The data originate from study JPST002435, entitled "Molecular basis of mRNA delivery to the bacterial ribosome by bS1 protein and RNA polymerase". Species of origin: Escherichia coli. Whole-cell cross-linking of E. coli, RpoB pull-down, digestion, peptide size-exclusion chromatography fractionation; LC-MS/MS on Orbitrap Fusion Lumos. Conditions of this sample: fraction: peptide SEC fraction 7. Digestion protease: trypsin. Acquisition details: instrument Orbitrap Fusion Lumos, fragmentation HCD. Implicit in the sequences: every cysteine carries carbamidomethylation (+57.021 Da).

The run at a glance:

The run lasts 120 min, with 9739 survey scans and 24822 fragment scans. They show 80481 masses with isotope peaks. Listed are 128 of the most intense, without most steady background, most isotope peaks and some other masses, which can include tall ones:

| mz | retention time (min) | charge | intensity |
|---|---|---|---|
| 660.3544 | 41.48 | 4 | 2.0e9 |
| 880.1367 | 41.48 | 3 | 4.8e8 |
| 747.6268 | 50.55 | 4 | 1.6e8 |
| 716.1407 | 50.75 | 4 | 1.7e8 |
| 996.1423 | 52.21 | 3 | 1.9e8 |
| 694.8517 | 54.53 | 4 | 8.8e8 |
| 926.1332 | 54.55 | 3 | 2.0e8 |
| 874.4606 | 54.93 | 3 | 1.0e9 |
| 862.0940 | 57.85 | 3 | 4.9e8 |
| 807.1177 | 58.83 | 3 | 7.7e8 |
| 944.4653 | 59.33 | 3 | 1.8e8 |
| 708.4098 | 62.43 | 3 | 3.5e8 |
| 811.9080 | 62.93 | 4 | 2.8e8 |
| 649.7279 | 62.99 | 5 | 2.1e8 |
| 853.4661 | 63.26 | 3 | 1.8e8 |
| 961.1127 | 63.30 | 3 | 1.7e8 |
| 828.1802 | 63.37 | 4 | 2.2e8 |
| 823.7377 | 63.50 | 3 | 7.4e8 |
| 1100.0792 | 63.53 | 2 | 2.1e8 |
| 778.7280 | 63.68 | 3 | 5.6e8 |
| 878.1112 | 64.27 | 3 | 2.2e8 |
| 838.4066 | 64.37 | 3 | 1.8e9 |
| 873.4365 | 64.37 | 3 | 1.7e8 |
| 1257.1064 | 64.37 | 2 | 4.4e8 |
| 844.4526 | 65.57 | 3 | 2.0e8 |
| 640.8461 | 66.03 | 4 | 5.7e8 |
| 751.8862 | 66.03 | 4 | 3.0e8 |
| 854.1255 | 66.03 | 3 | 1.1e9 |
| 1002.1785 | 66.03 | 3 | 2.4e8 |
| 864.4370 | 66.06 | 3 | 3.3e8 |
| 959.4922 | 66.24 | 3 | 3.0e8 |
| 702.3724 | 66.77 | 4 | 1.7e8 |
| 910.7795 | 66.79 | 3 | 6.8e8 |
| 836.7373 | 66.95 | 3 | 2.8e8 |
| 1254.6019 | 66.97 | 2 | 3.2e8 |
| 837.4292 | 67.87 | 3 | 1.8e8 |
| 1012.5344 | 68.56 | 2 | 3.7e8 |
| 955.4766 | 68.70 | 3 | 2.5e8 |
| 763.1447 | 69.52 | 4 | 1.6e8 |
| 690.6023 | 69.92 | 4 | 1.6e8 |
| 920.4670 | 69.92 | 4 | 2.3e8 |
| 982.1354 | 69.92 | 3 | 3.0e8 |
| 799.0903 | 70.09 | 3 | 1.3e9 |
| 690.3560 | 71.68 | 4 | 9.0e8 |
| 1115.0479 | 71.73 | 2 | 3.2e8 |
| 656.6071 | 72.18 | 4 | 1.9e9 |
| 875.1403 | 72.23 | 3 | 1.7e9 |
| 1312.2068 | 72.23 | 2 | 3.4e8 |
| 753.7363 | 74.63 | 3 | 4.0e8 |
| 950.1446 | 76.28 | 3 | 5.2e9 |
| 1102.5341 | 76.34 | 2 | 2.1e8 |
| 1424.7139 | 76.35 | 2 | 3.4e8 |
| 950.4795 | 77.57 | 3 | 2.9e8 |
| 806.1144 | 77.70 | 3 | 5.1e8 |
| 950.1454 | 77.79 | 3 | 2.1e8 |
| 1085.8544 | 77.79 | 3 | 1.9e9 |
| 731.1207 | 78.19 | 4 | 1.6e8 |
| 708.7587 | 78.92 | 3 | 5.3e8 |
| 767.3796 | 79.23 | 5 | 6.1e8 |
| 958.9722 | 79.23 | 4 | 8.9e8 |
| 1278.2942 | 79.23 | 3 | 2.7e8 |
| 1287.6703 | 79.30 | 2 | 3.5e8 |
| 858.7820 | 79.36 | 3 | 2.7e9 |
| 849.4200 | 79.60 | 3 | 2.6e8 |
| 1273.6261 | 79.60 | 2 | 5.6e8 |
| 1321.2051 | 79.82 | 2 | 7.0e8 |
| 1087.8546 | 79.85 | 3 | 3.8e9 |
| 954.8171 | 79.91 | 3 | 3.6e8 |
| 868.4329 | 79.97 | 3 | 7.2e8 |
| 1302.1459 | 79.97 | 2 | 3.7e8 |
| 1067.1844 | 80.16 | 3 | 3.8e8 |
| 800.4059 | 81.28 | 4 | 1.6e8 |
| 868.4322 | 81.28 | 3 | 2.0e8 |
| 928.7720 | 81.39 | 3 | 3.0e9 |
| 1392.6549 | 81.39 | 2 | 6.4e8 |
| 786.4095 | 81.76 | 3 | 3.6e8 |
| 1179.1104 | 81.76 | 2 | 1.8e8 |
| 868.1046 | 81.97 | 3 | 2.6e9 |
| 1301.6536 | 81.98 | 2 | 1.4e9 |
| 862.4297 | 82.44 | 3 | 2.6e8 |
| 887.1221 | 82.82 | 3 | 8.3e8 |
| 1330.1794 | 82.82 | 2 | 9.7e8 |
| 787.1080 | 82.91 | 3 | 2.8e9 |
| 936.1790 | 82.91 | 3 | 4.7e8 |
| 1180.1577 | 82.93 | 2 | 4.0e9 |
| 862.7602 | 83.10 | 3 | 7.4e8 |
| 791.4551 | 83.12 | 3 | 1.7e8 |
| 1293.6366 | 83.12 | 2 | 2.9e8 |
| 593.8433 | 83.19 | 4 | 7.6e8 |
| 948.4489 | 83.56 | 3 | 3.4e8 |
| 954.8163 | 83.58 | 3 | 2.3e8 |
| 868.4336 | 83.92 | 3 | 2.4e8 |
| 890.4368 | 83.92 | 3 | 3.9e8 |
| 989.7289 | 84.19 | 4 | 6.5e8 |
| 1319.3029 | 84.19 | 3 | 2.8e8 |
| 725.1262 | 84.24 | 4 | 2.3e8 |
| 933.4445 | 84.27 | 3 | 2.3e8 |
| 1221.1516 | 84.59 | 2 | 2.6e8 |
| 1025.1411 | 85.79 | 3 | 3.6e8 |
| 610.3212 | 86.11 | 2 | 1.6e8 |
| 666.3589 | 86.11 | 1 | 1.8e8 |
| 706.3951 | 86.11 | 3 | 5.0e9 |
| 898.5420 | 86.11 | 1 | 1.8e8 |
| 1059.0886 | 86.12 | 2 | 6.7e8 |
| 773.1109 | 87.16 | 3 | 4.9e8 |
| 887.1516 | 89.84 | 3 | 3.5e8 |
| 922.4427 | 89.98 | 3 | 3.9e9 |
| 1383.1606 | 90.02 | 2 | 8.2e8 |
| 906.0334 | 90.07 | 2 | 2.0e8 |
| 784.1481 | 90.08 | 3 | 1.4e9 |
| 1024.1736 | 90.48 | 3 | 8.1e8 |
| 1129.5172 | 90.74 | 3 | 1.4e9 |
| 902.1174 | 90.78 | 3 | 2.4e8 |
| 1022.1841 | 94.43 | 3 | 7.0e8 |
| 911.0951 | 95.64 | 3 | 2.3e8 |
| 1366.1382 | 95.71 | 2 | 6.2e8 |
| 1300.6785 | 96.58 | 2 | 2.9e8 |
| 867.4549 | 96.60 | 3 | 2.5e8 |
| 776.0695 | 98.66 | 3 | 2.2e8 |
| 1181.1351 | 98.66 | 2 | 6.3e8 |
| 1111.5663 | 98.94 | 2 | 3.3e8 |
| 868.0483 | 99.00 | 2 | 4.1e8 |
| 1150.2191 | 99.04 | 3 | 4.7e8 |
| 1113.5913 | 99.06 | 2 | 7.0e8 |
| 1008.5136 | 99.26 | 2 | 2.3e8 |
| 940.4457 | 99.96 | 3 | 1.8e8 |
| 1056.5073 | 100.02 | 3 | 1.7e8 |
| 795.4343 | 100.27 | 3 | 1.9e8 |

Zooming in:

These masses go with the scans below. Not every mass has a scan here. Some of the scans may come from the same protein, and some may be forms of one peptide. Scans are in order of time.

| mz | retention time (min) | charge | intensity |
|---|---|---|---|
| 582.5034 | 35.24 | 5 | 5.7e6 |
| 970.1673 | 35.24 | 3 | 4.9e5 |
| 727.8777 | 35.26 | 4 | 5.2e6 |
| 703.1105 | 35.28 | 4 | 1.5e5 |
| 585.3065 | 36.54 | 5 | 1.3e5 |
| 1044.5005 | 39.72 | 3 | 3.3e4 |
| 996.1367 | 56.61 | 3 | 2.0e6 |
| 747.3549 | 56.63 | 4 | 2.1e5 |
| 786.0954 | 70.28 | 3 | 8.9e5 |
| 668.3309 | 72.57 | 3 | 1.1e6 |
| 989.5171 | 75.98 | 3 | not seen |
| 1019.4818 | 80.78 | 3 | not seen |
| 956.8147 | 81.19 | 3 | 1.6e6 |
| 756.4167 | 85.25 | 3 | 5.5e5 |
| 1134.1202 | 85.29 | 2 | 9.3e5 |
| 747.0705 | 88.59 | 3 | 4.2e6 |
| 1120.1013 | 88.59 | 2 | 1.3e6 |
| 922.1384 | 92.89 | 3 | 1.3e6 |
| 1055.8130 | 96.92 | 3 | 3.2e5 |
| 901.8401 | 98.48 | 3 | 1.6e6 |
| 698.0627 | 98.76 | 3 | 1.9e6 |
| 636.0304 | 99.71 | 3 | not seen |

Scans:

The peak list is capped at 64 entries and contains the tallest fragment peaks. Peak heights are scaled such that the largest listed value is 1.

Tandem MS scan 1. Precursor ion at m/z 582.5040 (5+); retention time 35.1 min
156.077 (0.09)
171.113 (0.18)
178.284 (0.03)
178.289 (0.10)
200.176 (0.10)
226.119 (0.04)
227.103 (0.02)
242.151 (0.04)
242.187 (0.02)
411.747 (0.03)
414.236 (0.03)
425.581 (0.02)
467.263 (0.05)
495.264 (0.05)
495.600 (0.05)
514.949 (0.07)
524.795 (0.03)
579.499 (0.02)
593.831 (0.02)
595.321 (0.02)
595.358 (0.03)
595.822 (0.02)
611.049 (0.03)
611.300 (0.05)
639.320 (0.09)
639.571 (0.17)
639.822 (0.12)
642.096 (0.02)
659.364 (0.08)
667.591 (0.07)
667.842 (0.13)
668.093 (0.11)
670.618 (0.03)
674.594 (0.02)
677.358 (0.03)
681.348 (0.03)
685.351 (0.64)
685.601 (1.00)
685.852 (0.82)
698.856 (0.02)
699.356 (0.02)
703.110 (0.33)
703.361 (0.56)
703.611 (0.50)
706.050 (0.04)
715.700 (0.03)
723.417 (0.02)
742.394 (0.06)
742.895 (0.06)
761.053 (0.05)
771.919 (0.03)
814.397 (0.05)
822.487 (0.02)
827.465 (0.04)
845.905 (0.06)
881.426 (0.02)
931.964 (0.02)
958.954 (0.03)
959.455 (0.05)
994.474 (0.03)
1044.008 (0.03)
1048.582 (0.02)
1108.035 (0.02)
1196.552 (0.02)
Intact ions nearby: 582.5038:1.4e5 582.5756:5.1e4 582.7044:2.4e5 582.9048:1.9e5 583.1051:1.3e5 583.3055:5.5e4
Best candidate: VAALLCHDTFTHPQPTAPEVQKPTLH
Confidence in the match: 90%
Other candidates: -
Source protein: UPF0149 protein YgfB (ygfB, P0A8C6)
Explained peaks: 156.077 y1; 467.263 y4; 595.358 y5; 723.417 y6; 822.487 y7; 411.747 y7++; 1048.582 y9; 524.795 y9++; 659.364 y12++; 771.919 y14++; 514.949 y14+++; 761.053 y20+++; 814.397 y21+++; 171.113 b2; 242.151 b3; 1044.008 b19++

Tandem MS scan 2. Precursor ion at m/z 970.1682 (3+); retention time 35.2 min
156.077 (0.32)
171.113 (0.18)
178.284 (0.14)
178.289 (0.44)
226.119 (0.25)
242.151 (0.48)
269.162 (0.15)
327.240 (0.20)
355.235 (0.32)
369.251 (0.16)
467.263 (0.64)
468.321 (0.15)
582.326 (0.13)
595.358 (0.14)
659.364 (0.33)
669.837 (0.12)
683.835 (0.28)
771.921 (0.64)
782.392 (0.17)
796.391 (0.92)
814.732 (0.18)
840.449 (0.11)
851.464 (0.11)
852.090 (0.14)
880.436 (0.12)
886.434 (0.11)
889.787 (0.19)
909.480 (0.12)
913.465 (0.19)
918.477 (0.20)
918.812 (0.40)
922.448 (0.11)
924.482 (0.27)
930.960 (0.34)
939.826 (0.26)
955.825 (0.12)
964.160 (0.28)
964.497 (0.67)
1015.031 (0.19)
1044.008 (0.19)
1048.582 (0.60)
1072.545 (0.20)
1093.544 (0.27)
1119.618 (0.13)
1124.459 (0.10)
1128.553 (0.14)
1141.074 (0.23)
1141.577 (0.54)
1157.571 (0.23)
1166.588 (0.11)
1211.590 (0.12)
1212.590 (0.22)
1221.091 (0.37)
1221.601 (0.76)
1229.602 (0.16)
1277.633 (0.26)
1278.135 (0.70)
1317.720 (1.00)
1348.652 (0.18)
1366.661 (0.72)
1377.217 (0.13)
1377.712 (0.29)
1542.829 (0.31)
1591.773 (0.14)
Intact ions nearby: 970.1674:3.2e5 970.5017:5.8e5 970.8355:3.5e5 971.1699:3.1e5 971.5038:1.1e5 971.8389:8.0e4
The same neutral mass as scan 1, in a different charge state and at about the same time. Recurring here: that scan's b3, b19++, y1, y4, y5, y9, y12++ and y14++.
Best candidate: VAALLCHDTFTHPQPTAPEVQKPTLH
Confidence in the match: 99%
Other candidates: -
Source protein: UPF0149 protein YgfB (ygfB, P0A8C6)
Explained peaks: 156.077 y1; 269.162 y2; 467.263 y4; 595.358 y5; 1048.582 y9; 1119.618 y10; 1317.720 y12; 659.364 y12++; 1542.829 y14; 771.921 y14++; 840.449 y15++; 1015.031 y18++; 1072.545 y19++; 1141.074 y20++; 1221.091 y21++; 1277.633 y22++; 889.787 y23+++; 913.465 y24+++; 171.113 b2; 242.151 b3; 355.235 b4; 468.321 b5; 880.436 b8; 1128.553 b10; 1229.602 b11; 1366.661 b12; 683.835 b12++; 1591.773 b14; 796.391 b14++; 930.960 b17++; 1044.008 b19++; 1093.544 b20++; 1157.571 b21++; 1377.217 b25++; 1211.590 b11-H2O; 1348.652 b12-H2O; 886.434 b16-H2O++; 922.448 b17-NH3++; 327.240 a4; 964.160 p-H2O+++; 226.119 internal-PQ; 369.251 internal-AALL; 582.326 internal-PEVQK; 964.497 p-H2O+++ iso1; 1141.577 y20++ iso1; 1221.601 y21++ iso1; 1278.135 y22++ iso1; 1377.712 b25++ iso1

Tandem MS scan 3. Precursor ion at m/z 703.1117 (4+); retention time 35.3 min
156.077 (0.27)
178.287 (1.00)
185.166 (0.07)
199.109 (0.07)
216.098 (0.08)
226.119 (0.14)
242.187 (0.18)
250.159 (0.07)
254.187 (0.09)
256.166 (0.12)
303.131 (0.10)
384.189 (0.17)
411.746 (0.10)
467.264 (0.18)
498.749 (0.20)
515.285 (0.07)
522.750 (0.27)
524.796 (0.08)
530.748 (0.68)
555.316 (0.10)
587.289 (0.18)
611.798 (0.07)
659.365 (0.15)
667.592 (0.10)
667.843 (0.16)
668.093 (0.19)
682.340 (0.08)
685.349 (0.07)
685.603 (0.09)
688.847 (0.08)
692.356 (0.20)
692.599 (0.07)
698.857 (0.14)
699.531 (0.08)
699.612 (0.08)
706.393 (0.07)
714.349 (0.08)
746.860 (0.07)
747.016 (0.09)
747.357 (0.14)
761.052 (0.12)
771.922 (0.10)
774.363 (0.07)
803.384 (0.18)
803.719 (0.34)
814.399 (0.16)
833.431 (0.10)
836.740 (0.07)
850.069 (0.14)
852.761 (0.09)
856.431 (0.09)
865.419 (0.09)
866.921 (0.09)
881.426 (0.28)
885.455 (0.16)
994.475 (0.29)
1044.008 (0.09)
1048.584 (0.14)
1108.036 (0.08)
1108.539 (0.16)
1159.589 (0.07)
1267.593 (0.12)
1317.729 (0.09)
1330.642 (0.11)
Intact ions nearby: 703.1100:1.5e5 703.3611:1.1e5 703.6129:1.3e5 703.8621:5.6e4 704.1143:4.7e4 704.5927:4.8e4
Compared with scan 2, this peptide measures about 99.07 Da lighter. The peaks in common include that scan's y1, y4, y9, y12, y12++ and y14++. Moved by the same mass, divided by the ion's charge: scan 2's b4 to 256.166 (b3 here), b12 to 1267.593 (b11 here), b14++ to 746.860 (b13++ here), b17++ to 881.426 (b16++ here), b19++ to 994.475 (b18++ here).
Best candidate: AALLCHDTFTHPQPTAPEVQKPTLH
Confidence in the match: 90%
Other candidates: -
Source protein: UPF0149 protein YgfB (ygfB, P0A8C6)
Explained peaks: 156.077 y1; 467.264 y4; 411.746 y7++; 1048.584 y9; 524.796 y9++; 1317.729 y12; 659.365 y12++; 771.922 y14++; 761.052 y20+++; 814.399 y21+++; 667.592 y23++++; 685.349 y24++++; 256.166 b3; 1267.593 b11; 746.860 b13++; 881.426 b16++; 994.475 b18++; 1044.008 b19++; 1108.036 b20++; 885.455 b24+++; 706.393 y6-NH3; 698.857 p-NH3++++; 667.843 y23++++ iso1; 668.093 y23++++ iso2; 685.603 y24++++ iso1; 1108.539 b20++ iso1

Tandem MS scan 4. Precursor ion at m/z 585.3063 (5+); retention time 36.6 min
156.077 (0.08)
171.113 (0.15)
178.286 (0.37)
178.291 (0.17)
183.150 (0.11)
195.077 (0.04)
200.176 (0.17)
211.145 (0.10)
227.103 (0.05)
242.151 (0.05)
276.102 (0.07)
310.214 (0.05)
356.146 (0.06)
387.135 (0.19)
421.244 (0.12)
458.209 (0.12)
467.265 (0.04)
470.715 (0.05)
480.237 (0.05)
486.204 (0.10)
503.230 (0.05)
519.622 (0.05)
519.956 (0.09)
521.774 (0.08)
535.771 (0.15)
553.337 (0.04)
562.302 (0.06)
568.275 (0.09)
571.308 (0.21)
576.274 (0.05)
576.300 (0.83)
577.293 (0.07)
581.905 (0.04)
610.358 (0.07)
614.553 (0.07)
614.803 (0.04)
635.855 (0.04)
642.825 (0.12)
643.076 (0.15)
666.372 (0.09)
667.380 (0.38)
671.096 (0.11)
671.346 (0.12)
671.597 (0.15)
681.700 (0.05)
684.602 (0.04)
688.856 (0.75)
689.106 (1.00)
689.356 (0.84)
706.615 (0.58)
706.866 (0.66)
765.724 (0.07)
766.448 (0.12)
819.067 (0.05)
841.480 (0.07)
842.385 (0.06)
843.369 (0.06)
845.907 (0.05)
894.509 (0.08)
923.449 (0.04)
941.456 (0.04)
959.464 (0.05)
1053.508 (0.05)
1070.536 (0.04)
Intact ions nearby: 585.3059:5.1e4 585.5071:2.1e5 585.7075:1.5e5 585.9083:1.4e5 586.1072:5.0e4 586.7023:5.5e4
Best candidate: VAALLCHDTFTHPQPTAPE(+14.02)VQKPTLH
Confidence in the match: 25%
Other candidates: anything else (confidence 75%)
Source protein: UPF0149 protein YgfB (ygfB, P0A8C6), if the peptide is right
Explained peaks: 156.077 y1; 467.265 y4; 666.372 y12++; 519.622 y14+++; 681.700 y18+++; 765.724 y20+++; 819.067 y21+++; 171.113 b2; 242.151 b3; 581.905 p-NH3^5; 519.956 y14+++ iso1

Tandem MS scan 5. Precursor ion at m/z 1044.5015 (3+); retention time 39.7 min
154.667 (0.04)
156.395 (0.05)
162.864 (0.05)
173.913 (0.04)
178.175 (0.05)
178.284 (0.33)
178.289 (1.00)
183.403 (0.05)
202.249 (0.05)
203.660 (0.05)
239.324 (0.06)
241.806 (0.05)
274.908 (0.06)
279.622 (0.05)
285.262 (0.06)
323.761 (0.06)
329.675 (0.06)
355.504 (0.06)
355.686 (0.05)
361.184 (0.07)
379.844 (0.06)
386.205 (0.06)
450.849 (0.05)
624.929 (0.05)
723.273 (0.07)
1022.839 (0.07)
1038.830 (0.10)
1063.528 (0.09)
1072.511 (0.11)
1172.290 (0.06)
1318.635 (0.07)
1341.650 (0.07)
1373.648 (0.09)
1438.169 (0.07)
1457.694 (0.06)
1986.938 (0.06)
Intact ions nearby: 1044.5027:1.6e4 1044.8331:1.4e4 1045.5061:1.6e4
Best candidate: KQEPYEN(+0.98)VTLDVEEQHQGSVM(+15.99)QALGER
Confidence in the match: 30%
Other candidates: KQEPYENVTLDVEEQ(+0.98)HQGSVM(+15.99)QALGER (confidence 10%); KQEPYENVTLDVEEQHQ(+0.98)GSVM(+15.99)QALGER (confidence 10%); KQEPYENVTLDVEEQHQGSVM(+15.99)QALGER as its M+1 isotope (confidence 5%); anything else (confidence 45%)
Source protein: Large ribosomal subunit assembly factor BipA (bipA, P0A3B3), if the peptide is right
Explained peaks, taking the likeliest candidate: 361.184 y3; 1063.528 y10; 1373.648 y24++; 1438.169 y25++; 386.205 b3; 1318.635 b11; 1341.650 y24-CH4SO++; 1072.511 b9-H2O; 1038.830 p-NH3+++

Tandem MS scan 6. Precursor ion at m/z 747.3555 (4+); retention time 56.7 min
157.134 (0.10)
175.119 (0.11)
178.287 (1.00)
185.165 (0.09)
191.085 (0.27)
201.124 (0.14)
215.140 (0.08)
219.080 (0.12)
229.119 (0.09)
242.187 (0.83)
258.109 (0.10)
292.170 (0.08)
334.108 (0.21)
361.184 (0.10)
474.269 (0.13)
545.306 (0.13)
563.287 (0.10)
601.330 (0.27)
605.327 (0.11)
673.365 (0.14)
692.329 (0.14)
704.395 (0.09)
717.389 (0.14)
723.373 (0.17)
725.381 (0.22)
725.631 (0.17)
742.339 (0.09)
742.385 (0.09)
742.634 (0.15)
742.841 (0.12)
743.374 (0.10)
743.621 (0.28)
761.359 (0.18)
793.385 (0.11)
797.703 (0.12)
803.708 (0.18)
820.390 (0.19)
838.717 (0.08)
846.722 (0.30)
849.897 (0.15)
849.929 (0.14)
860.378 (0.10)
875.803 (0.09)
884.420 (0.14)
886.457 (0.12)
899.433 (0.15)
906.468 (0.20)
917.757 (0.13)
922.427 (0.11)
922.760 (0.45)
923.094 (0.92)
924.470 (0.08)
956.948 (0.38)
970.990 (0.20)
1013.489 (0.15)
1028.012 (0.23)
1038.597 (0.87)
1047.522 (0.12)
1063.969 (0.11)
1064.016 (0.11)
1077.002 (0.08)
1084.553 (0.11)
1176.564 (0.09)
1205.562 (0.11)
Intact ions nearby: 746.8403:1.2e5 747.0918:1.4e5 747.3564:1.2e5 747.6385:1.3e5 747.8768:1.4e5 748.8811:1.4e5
Best candidate: QEPYENVTLDVEEQHQGSVMQALGER
Confidence in the match: 90%
Other candidates: -
Source protein: Large ribosomal subunit assembly factor BipA (bipA, P0A3B3)
Explained peaks: 175.119 y1; 361.184 y3; 474.269 y4; 545.306 y5; 673.365 y6; 1047.522 y10; 849.897 y15++; 899.433 y16++; 956.948 y17++; 1013.489 y18++; 1064.016 y19++; 258.109 b2; 860.378 b7

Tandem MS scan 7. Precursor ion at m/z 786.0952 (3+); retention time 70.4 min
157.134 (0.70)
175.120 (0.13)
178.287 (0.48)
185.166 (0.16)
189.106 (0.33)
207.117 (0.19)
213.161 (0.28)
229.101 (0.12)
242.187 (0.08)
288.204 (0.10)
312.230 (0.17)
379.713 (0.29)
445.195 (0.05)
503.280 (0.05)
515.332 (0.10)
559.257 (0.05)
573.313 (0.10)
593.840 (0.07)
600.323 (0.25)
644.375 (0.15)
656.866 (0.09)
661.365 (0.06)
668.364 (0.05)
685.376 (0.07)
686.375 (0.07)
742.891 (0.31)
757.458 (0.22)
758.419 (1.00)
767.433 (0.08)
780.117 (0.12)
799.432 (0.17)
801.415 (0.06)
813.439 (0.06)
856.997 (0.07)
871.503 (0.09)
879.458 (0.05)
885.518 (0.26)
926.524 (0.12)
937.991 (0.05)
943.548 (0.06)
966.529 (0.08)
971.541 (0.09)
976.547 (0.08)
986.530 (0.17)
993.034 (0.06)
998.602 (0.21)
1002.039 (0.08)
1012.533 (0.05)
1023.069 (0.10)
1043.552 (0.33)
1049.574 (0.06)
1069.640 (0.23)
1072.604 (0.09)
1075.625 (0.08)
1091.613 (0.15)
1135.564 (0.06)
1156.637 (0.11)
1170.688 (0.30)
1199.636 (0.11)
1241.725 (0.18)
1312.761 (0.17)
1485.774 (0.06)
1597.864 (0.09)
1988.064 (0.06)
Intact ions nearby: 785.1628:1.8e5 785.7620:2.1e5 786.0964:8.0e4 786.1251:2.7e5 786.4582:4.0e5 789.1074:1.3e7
Best candidate: VRMVSGQVVSGVVDADGNILIN(+0.98)L
Confidence in the match: 20%
Other candidates: VRMVSGQVVSGVVDADGN(+0.98)ILINL (confidence 15%); VRMVSGQVVSGVVDADGNILINL as its M+1 isotope (confidence 10%); anything else (confidence 55%)
A deamidated peptide is hard to tell from a heavier isotope of the unmodified one.
Source protein: Flagella basal body P-ring formation protein FlgA (flgA, P75933), if the peptide is right
Explained peaks, taking the likeliest candidate: 573.313 b5; 1043.552 b10; 1199.636 b12; 600.323 b12++; 742.891 b15++

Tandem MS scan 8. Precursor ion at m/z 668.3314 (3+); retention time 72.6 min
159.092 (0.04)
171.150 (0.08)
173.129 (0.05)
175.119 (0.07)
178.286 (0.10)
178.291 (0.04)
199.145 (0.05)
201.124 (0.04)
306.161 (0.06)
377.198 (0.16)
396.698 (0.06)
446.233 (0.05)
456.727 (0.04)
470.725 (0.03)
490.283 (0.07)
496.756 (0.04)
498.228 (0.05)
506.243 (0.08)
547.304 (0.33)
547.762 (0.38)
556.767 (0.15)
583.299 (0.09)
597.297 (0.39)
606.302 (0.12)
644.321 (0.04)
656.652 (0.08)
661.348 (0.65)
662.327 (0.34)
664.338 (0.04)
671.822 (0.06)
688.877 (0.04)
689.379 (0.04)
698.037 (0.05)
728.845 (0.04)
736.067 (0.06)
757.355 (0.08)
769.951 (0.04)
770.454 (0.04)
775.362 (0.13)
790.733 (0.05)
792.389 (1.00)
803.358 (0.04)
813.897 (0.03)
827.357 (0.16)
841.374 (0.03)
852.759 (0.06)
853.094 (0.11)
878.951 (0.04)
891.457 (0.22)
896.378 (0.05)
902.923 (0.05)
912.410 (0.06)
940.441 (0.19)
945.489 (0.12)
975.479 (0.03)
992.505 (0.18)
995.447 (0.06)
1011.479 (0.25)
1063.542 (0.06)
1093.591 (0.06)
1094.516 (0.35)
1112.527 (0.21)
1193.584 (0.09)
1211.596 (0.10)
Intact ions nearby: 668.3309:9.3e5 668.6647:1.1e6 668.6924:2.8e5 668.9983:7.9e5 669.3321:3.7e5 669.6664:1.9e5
Best candidate: VVGDHMGMLATVMNGLAMR
Confidence in the match: 99%
Other candidates: -
Source protein: Uridylate kinase (pyrH, P0A7F1)
Explained peaks: 175.119 y1; 306.161 y2; 377.198 y3; 490.283 y4; 547.304 y5; 661.348 y6; 792.389 y7; 396.698 y7++; 891.457 y8; 446.233 y8++; 992.505 y9; 496.756 y9++; 1063.542 y10; 902.923 y17++; 199.145 b2; 827.357 b8; 940.441 b9; 470.725 b9++; 1011.479 b10; 506.243 b10++; 1112.527 b11; 556.767 b11++; 1211.596 b12; 606.302 b12++; 671.822 b13++; 728.845 b14++; 757.355 b15++; 813.897 b16++; 644.321 y6-NH3; 775.362 y7-NH3; 975.479 y9-NH3; 1094.516 b11-H2O; 547.762 b11-H2O++; 1193.584 b12-H2O; 597.297 b12-H2O++; 171.150 a2; 662.327 p-H2O+++; 173.129 internal-TV-CO; 201.124 internal-TV

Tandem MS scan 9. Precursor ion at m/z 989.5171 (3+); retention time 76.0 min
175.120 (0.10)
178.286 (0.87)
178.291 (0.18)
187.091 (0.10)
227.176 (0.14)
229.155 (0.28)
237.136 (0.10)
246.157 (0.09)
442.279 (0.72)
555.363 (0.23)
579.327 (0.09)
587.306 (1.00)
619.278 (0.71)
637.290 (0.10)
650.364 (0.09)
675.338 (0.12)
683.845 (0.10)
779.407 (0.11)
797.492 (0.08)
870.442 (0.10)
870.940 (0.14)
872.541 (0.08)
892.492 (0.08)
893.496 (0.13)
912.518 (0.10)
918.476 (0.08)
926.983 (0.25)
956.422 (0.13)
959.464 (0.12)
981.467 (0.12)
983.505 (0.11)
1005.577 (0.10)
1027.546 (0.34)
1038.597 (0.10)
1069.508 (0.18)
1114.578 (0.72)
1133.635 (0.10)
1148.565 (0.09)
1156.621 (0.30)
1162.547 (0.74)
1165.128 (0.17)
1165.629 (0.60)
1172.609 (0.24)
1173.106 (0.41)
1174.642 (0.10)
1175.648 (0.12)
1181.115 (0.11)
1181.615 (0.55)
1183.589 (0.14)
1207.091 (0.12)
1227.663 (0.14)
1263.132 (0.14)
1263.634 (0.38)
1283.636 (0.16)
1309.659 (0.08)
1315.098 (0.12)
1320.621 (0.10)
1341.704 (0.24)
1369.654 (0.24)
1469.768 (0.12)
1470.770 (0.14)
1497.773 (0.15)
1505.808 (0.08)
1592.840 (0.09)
Best candidate: AGNDANRQELLTTLQNLSN(+0.98)DELLPVAR
Confidence in the match: 99%
Other candidates: -
Source protein: Phosphoenolpyruvate carboxylase (ppc, Q8X743)
Explained peaks: 175.120 y1; 246.157 y2; 442.279 y4; 555.363 y5; 797.492 y7; 912.518 y8; 1027.546 y9; 1114.578 y10; 1227.663 y11; 1341.704 y12; 1469.768 y13; 956.422 b9; 1069.508 b10; 1283.636 b12; 1497.773 b14; 870.442 b16++; 926.983 b17++; 1263.132 b23++; 683.845 b13-H2O++; 918.476 b17-NH3++; 983.505 p-H2O+++; 870.940 b16++ iso1; 1263.634 b23++ iso1; 1470.770 y13 iso1

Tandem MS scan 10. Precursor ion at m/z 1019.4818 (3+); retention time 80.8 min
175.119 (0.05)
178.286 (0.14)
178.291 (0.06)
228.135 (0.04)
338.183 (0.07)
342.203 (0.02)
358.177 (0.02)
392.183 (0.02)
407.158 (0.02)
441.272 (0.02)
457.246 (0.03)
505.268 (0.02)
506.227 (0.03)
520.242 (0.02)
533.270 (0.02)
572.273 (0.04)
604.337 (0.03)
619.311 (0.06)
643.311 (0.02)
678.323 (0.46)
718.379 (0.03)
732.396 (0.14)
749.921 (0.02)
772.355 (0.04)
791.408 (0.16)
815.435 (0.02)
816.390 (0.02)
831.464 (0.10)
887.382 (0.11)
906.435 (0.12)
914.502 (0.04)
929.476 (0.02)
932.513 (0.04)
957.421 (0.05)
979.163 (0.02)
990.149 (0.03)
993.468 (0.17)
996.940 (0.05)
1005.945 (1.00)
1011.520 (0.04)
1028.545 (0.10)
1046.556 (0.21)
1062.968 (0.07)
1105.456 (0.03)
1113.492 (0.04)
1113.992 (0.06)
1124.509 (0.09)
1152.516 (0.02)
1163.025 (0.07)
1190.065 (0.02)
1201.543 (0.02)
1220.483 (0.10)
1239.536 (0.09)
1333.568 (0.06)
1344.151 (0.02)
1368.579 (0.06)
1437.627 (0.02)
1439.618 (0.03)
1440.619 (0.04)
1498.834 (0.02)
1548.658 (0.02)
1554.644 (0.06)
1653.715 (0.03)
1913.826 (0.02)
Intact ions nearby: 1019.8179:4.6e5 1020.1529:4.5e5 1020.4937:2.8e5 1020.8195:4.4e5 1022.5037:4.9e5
Best candidate: VQYDLIVTNPPYVDAEDMSDLPNEYR
Confidence in the match: 99%
Other candidates: -
Source protein: Ribosomal protein uL3 glutamine methyltransferase (prmB, P39199)
Explained peaks: 175.119 y1; 338.183 y2; 678.323 y5; 791.408 y6; 906.435 y7; 993.468 y8; 1124.509 y9; 1239.536 y10; 1368.579 y11; 1439.618 y12; 1554.644 y13; 1653.715 y14; 1913.826 y16; 957.421 y16++; 1005.945 y17++; 1062.968 y18++; 1113.492 y19++; 1163.025 y20++; 228.135 b2; 506.227 b4; 619.311 b5; 732.396 b6; 831.464 b7; 932.513 b8; 1046.556 b9; 996.940 y17-H2O++; 914.502 b8-H2O; 1028.545 b9-H2O; 342.203 internal-DLI; 358.177 internal-PPY; 392.183 internal-YDL; 407.158 internal-QYD; 441.272 internal-DLIV; 457.246 internal-PPYV; 505.268 internal-YDLI; 520.242 internal-QYDL; 572.273 internal-PPYVD; 643.311 internal-PPYVDA; 1113.992 y19++ iso1; 1440.619 y12 iso1

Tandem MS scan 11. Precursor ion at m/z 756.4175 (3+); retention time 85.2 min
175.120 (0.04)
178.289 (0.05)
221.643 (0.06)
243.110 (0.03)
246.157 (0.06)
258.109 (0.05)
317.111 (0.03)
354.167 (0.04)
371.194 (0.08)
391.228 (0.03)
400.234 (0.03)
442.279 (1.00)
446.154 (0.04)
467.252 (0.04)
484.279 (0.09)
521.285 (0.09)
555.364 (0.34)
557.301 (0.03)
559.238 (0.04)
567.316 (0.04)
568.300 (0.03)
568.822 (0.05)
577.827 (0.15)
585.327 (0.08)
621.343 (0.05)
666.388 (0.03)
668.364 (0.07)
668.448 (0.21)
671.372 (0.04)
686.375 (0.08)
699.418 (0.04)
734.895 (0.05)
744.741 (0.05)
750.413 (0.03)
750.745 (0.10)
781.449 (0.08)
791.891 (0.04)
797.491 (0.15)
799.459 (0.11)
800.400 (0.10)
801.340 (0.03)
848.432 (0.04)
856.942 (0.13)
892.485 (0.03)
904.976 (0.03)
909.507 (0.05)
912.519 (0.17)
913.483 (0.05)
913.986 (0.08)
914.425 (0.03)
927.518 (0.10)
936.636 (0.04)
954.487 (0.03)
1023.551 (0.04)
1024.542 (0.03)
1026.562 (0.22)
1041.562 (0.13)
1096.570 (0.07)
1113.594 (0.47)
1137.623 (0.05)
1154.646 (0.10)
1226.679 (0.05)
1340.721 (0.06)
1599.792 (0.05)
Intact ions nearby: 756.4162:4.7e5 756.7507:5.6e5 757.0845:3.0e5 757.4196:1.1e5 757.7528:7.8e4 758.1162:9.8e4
Compared with scan 9, the neutral mass is about 699.30 Da lighter. Shared peaks include that scan's y1, y2, y4, y5, y7 and y8.
Best candidate: QELLTTLQNLSNDELLPVAR
Confidence in the match: 99%
Other candidates: -
Source protein: Phosphoenolpyruvate carboxylase (ppc, Q8X743)
Explained peaks: 175.120 y1; 246.157 y2; 442.279 y4; 221.643 y4++; 555.364 y5; 668.448 y6; 797.491 y7; 912.519 y8; 1026.562 y9; 1113.594 y10; 557.301 y10++; 1226.679 y11; 1340.721 y12; 734.895 y13++; 892.485 y16++; 258.109 b2; 371.194 b3; 484.279 b4; 585.327 b5; 686.375 b6; 799.459 b7; 927.518 b8; 1041.562 b9; 1154.646 b10; 1599.792 b14; 1096.570 y10-NH3; 354.167 b3-NH3; 467.252 b4-NH3; 567.316 b5-H2O; 568.300 b5-NH3; 668.364 b6-H2O; 781.449 b7-H2O; 909.507 b8-H2O; 1023.551 b9-H2O; 1024.542 b9-NH3; 1137.623 b10-NH3; 750.413 p-H2O+++; 750.745 p-NH3+++; 243.110 internal-QN; 317.111 internal-SND; 446.154 internal-SNDE

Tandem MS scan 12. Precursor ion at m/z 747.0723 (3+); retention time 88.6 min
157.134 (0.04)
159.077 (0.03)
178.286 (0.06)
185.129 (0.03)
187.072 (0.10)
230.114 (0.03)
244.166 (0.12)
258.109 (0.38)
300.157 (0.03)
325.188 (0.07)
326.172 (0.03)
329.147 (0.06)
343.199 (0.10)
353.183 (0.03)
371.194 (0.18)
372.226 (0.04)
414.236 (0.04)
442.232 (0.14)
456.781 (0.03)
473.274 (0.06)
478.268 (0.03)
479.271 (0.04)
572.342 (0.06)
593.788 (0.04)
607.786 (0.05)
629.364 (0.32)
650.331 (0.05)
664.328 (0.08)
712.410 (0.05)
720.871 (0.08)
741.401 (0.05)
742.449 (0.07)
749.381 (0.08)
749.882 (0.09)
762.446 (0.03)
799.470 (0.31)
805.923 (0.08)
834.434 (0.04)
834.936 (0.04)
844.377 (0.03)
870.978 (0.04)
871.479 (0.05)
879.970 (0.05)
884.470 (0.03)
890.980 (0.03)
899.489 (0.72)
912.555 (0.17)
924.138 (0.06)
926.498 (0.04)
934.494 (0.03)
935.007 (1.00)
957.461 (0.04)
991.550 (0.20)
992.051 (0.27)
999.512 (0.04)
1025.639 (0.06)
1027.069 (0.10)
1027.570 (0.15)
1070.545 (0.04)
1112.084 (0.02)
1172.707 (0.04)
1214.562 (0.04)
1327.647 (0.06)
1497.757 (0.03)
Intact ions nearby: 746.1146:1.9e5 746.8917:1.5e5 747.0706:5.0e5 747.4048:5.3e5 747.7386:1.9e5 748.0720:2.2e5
Best candidate: ADALAGW(+31.99)VNHFLLGLGVTQPK
Confidence in the match: 85%
Other candidates: anything else (confidence 15%)
Source protein: UPF0149 protein YgfB (ygfB, P0A8C6)
Explained peaks: 244.166 y2; 372.226 y3; 473.274 y4; 572.342 y5; 629.364 y6; 742.449 y7; 799.470 y8; 912.555 y9; 456.781 y9++; 1025.639 y10; 1172.707 y11; 712.410 y13++; 870.978 y15++; 899.489 y16++; 935.007 y17++; 991.550 y18++; 1027.069 y19++; 187.072 b2; 258.109 b3; 371.194 b4; 442.232 b5; 1214.562 b11; 607.786 b11++; 1327.647 b12; 664.328 b12++; 720.871 b13++; 1497.757 b14; 749.381 b14++; 805.923 b15++; 834.434 b16++; 934.494 b18++; 890.980 y16-NH3++; 926.498 y17-NH3++; 353.183 b4-H2O; 159.077 a2; 230.114 a3; 343.199 a4; 414.236 a5; 741.401 p-NH3+++; 157.134 internal-AL-CO; 185.129 internal-AL; 300.157 internal-DAL; 749.882 b14++ iso1; 834.936 b16++ iso1; 871.479 y15++ iso1; 992.051 y18++ iso1; 1027.570 y19++ iso1

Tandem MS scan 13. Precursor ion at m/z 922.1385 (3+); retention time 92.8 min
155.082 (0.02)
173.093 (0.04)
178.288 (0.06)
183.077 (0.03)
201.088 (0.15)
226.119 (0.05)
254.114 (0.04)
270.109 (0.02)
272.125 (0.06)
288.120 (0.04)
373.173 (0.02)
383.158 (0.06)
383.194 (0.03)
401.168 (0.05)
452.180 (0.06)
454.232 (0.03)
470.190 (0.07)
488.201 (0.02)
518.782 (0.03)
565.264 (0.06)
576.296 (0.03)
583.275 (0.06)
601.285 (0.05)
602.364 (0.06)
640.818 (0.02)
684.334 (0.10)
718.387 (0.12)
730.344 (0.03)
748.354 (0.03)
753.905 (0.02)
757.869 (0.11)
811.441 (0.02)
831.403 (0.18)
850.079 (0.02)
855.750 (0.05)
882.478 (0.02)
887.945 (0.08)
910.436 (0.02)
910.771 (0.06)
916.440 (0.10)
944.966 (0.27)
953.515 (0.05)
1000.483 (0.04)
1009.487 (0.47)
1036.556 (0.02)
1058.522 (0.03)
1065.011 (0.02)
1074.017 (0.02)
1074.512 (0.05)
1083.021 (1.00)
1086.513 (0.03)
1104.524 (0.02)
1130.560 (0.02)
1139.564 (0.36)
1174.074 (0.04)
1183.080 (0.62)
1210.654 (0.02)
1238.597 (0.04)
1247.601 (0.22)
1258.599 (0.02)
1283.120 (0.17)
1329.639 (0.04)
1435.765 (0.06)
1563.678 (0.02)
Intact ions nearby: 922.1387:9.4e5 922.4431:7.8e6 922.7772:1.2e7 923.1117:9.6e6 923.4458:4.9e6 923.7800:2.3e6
Best candidate: EVLDTCQVIAEAPQGSIAAYVISMAK
Confidence in the match: 90%
Other candidates: -
Source protein: Phosphoenolpyruvate carboxylase (ppc, Q8X743)
Explained peaks: 811.441 y7; 882.478 y8; 953.515 y9; 1210.654 y12; 1435.765 y14; 718.387 y14++; 753.905 y15++; 1058.522 b9; 1258.599 b11; 1329.639 b12
Probable co-eluting peptide: EAAESLFENLFFSEDRYDLSAVGR [z=3] - 201.088 b2; 272.125 b3; 401.168 b4; 488.201 b5; 601.285 b6; 602.364 y6; 748.354 b7; 1036.556 y9; 1104.524 b10

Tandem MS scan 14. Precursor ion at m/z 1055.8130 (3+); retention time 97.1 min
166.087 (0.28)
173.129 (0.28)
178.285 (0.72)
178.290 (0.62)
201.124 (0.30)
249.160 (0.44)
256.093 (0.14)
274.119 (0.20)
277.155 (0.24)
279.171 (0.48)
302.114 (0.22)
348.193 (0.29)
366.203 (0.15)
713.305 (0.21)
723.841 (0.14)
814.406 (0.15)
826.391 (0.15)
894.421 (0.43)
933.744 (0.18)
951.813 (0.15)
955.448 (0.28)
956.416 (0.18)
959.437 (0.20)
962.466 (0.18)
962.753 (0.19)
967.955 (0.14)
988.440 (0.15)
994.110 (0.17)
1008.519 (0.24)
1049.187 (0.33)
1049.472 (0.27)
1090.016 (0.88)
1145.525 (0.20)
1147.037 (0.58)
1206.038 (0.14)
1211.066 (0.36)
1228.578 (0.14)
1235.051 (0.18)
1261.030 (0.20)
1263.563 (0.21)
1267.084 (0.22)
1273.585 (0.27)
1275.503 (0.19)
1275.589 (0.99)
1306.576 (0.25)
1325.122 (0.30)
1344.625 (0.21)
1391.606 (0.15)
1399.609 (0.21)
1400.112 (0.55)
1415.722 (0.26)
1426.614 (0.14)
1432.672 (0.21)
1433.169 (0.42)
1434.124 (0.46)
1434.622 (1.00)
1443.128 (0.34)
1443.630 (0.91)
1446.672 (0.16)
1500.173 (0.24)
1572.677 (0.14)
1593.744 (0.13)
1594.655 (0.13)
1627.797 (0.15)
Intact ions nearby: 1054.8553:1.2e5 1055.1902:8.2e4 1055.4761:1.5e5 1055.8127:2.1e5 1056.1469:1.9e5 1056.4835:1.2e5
Best candidate: DWSQVEQNPFFCPDPDKIDALDELMR
Confidence in the match: 90%
Other candidates: -
Source protein: Chorismate synthase (aroC, P63610)
Explained peaks: 962.466 y8; 1415.722 y12; 1627.797 y14; 814.406 y14++; 894.421 y15++; 967.955 y16++; 1090.016 y18++; 1147.037 y19++; 1211.066 y20++; 1275.589 y21++; 1325.122 y22++; 1432.672 y24++; 955.448 y24+++; 302.114 b2; 959.437 y16-NH3++; 1267.084 y21-NH3++; 274.119 a2; 1433.169 y24++ iso1

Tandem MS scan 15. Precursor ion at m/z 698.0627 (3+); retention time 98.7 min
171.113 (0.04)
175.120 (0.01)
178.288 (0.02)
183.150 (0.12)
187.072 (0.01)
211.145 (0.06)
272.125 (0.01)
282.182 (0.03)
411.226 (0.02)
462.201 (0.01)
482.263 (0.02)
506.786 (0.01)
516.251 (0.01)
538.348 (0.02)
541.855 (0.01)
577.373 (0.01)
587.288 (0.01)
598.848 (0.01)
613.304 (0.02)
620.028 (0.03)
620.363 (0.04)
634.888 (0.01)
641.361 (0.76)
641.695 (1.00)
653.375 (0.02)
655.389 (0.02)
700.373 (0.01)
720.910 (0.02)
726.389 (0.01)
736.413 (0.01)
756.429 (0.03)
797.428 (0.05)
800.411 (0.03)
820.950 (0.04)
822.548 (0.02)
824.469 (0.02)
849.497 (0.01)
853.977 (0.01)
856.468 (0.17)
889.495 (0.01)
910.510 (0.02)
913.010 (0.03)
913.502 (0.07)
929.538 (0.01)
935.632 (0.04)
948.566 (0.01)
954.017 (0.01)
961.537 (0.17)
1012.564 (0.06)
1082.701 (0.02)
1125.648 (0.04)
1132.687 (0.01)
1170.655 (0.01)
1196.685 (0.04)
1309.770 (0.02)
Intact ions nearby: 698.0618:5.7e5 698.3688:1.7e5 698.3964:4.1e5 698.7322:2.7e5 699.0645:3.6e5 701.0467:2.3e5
Best candidate: AVPIAEAMLAIVLM(+15.99)DHLLR
Confidence in the match: 99%
Other candidates: -
Source protein: Chorismate synthase (aroC, P63610)
Explained peaks: 175.120 y1; 538.348 y4; 653.375 y5; 800.411 y6; 913.502 y7; 1012.564 y8; 506.786 y8++; 1125.648 y9; 1196.685 y10; 598.848 y10++; 1309.770 y11; 655.389 y11++; 720.910 y12++; 756.429 y13++; 820.950 y14++; 856.468 y15++; 913.010 y16++; 961.537 y17++; 641.361 y17+++; 171.113 b2; 736.413 y6-CH4SO; 849.497 y7-CH4SO; 948.566 y8-CH4SO; 1132.687 y10-CH4SO; 824.469 y15-CH4SO++; 929.538 y17-CH4SO++; 272.125 internal-AEA; 282.182 internal-PIA; 411.226 internal-PIAE; 482.263 internal-PIAEA; 613.304 internal-PIAEAM; 641.695 y17+++ iso1

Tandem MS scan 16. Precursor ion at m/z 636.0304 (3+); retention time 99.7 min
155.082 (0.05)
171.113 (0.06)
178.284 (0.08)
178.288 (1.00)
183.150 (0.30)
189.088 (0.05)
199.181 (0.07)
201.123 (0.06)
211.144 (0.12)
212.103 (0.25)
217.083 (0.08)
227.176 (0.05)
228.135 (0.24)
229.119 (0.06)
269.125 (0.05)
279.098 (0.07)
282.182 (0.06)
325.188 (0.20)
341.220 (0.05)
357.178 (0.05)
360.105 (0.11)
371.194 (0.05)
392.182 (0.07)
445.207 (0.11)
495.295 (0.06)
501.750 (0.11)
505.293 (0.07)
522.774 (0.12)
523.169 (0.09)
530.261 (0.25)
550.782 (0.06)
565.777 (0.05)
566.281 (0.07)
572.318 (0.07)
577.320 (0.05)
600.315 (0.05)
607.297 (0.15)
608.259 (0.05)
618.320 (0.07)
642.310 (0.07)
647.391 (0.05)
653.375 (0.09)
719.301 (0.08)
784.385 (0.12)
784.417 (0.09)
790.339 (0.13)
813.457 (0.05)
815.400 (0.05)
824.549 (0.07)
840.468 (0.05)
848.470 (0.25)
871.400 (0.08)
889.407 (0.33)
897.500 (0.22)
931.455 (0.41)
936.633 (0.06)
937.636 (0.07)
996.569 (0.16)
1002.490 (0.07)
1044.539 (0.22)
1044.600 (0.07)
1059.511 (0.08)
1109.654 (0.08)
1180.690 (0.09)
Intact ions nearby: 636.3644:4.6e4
Best candidate: PIAEAMLAIVLMDHLLR
Confidence in the match: 99%
Other candidates: -
Source protein: Chorismate synthase (aroC, P63610)
Explained peaks: 653.375 y5; 784.417 y6; 897.500 y7; 996.569 y8; 1109.654 y9; 1180.690 y10; 647.391 y11++; 848.470 y15++; 211.144 b2; 282.182 b3; 183.150 a2

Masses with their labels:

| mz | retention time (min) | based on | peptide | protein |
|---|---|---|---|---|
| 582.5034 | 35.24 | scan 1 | VAALLCHDTFTHPQPTAPEVQKPTLH | ygfB |
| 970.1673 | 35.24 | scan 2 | VAALLCHDTFTHPQPTAPEVQKPTLH | ygfB |
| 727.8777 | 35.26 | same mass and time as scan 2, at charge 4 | VAALLCHDTFTHPQPTAPEVQKPTLH | ygfB |
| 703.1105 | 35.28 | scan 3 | AALLCHDTFTHPQPTAPEVQKPTLH | ygfB |
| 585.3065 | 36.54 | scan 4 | VAALLCHDTFTHPQPTAPE(+14.02)VQKPTLH (only a guess) | ygfB, if the peptide is right |
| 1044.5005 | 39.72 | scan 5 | KQEPYEN(+0.98)VTLDVEEQHQGSVM(+15.99)QALGER (only a guess) | bipA, if the peptide is right |
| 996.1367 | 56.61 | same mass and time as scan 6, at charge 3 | QEPYENVTLDVEEQHQGSVMQALGER | bipA |
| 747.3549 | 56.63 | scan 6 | QEPYENVTLDVEEQHQGSVMQALGER | bipA |
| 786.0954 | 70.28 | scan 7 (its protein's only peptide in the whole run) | VRMVSGQVVSGVVDADGNILIN(+0.98)L (only a guess) | flgA, if the peptide is right (rests on one peptide) |
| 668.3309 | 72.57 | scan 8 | VVGDHMGMLATVMNGLAMR | pyrH |
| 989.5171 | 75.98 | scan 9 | AGNDANRQELLTTLQNLSN(+0.98)DELLPVAR | ppc |
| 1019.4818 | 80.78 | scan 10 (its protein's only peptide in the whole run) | VQYDLIVTNPPYVDAEDMSDLPNEYR | prmB (rests on one peptide) |
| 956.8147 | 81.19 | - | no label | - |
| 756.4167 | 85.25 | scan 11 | QELLTTLQNLSNDELLPVAR | ppc |
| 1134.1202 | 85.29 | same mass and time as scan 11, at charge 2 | QELLTTLQNLSNDELLPVAR | ppc |
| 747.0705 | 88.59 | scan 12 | ADALAGW(+31.99)VNHFLLGLGVTQPK | ygfB |
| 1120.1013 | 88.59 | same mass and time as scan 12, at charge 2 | ADALAGW(+31.99)VNHFLLGLGVTQPK | ygfB |
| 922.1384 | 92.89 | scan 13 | EVLDTCQVIAEAPQGSIAAYVISMAK | ppc |
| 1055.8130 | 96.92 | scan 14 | DWSQVEQNPFFCPDPDKIDALDELMR | aroC |
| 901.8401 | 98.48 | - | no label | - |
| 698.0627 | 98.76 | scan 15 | AVPIAEAMLAIVLM(+15.99)DHLLR | aroC |
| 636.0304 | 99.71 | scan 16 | PIAEAMLAIVLMDHLLR | aroC |

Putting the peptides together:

- Scans 1, 2, 3 and 12: 3 peptides of UPF0149 protein YgfB (ygfB, P0A8C6). These scans cover residues 102-122 and 167-192 of its 192 residues. Scan 4 may belong here too.
- Scans 9, 11 and 13: 3 peptides of Phosphoenolpyruvate carboxylase (ppc, Q8X743). These scans cover residues 47-73 and 453-478 of its 883 residues.
- Scans 14, 15 and 16: 3 peptides of Chorismate synthase (aroC, P63610). These scans cover residues 169-194 and 328-346 of its 361 residues.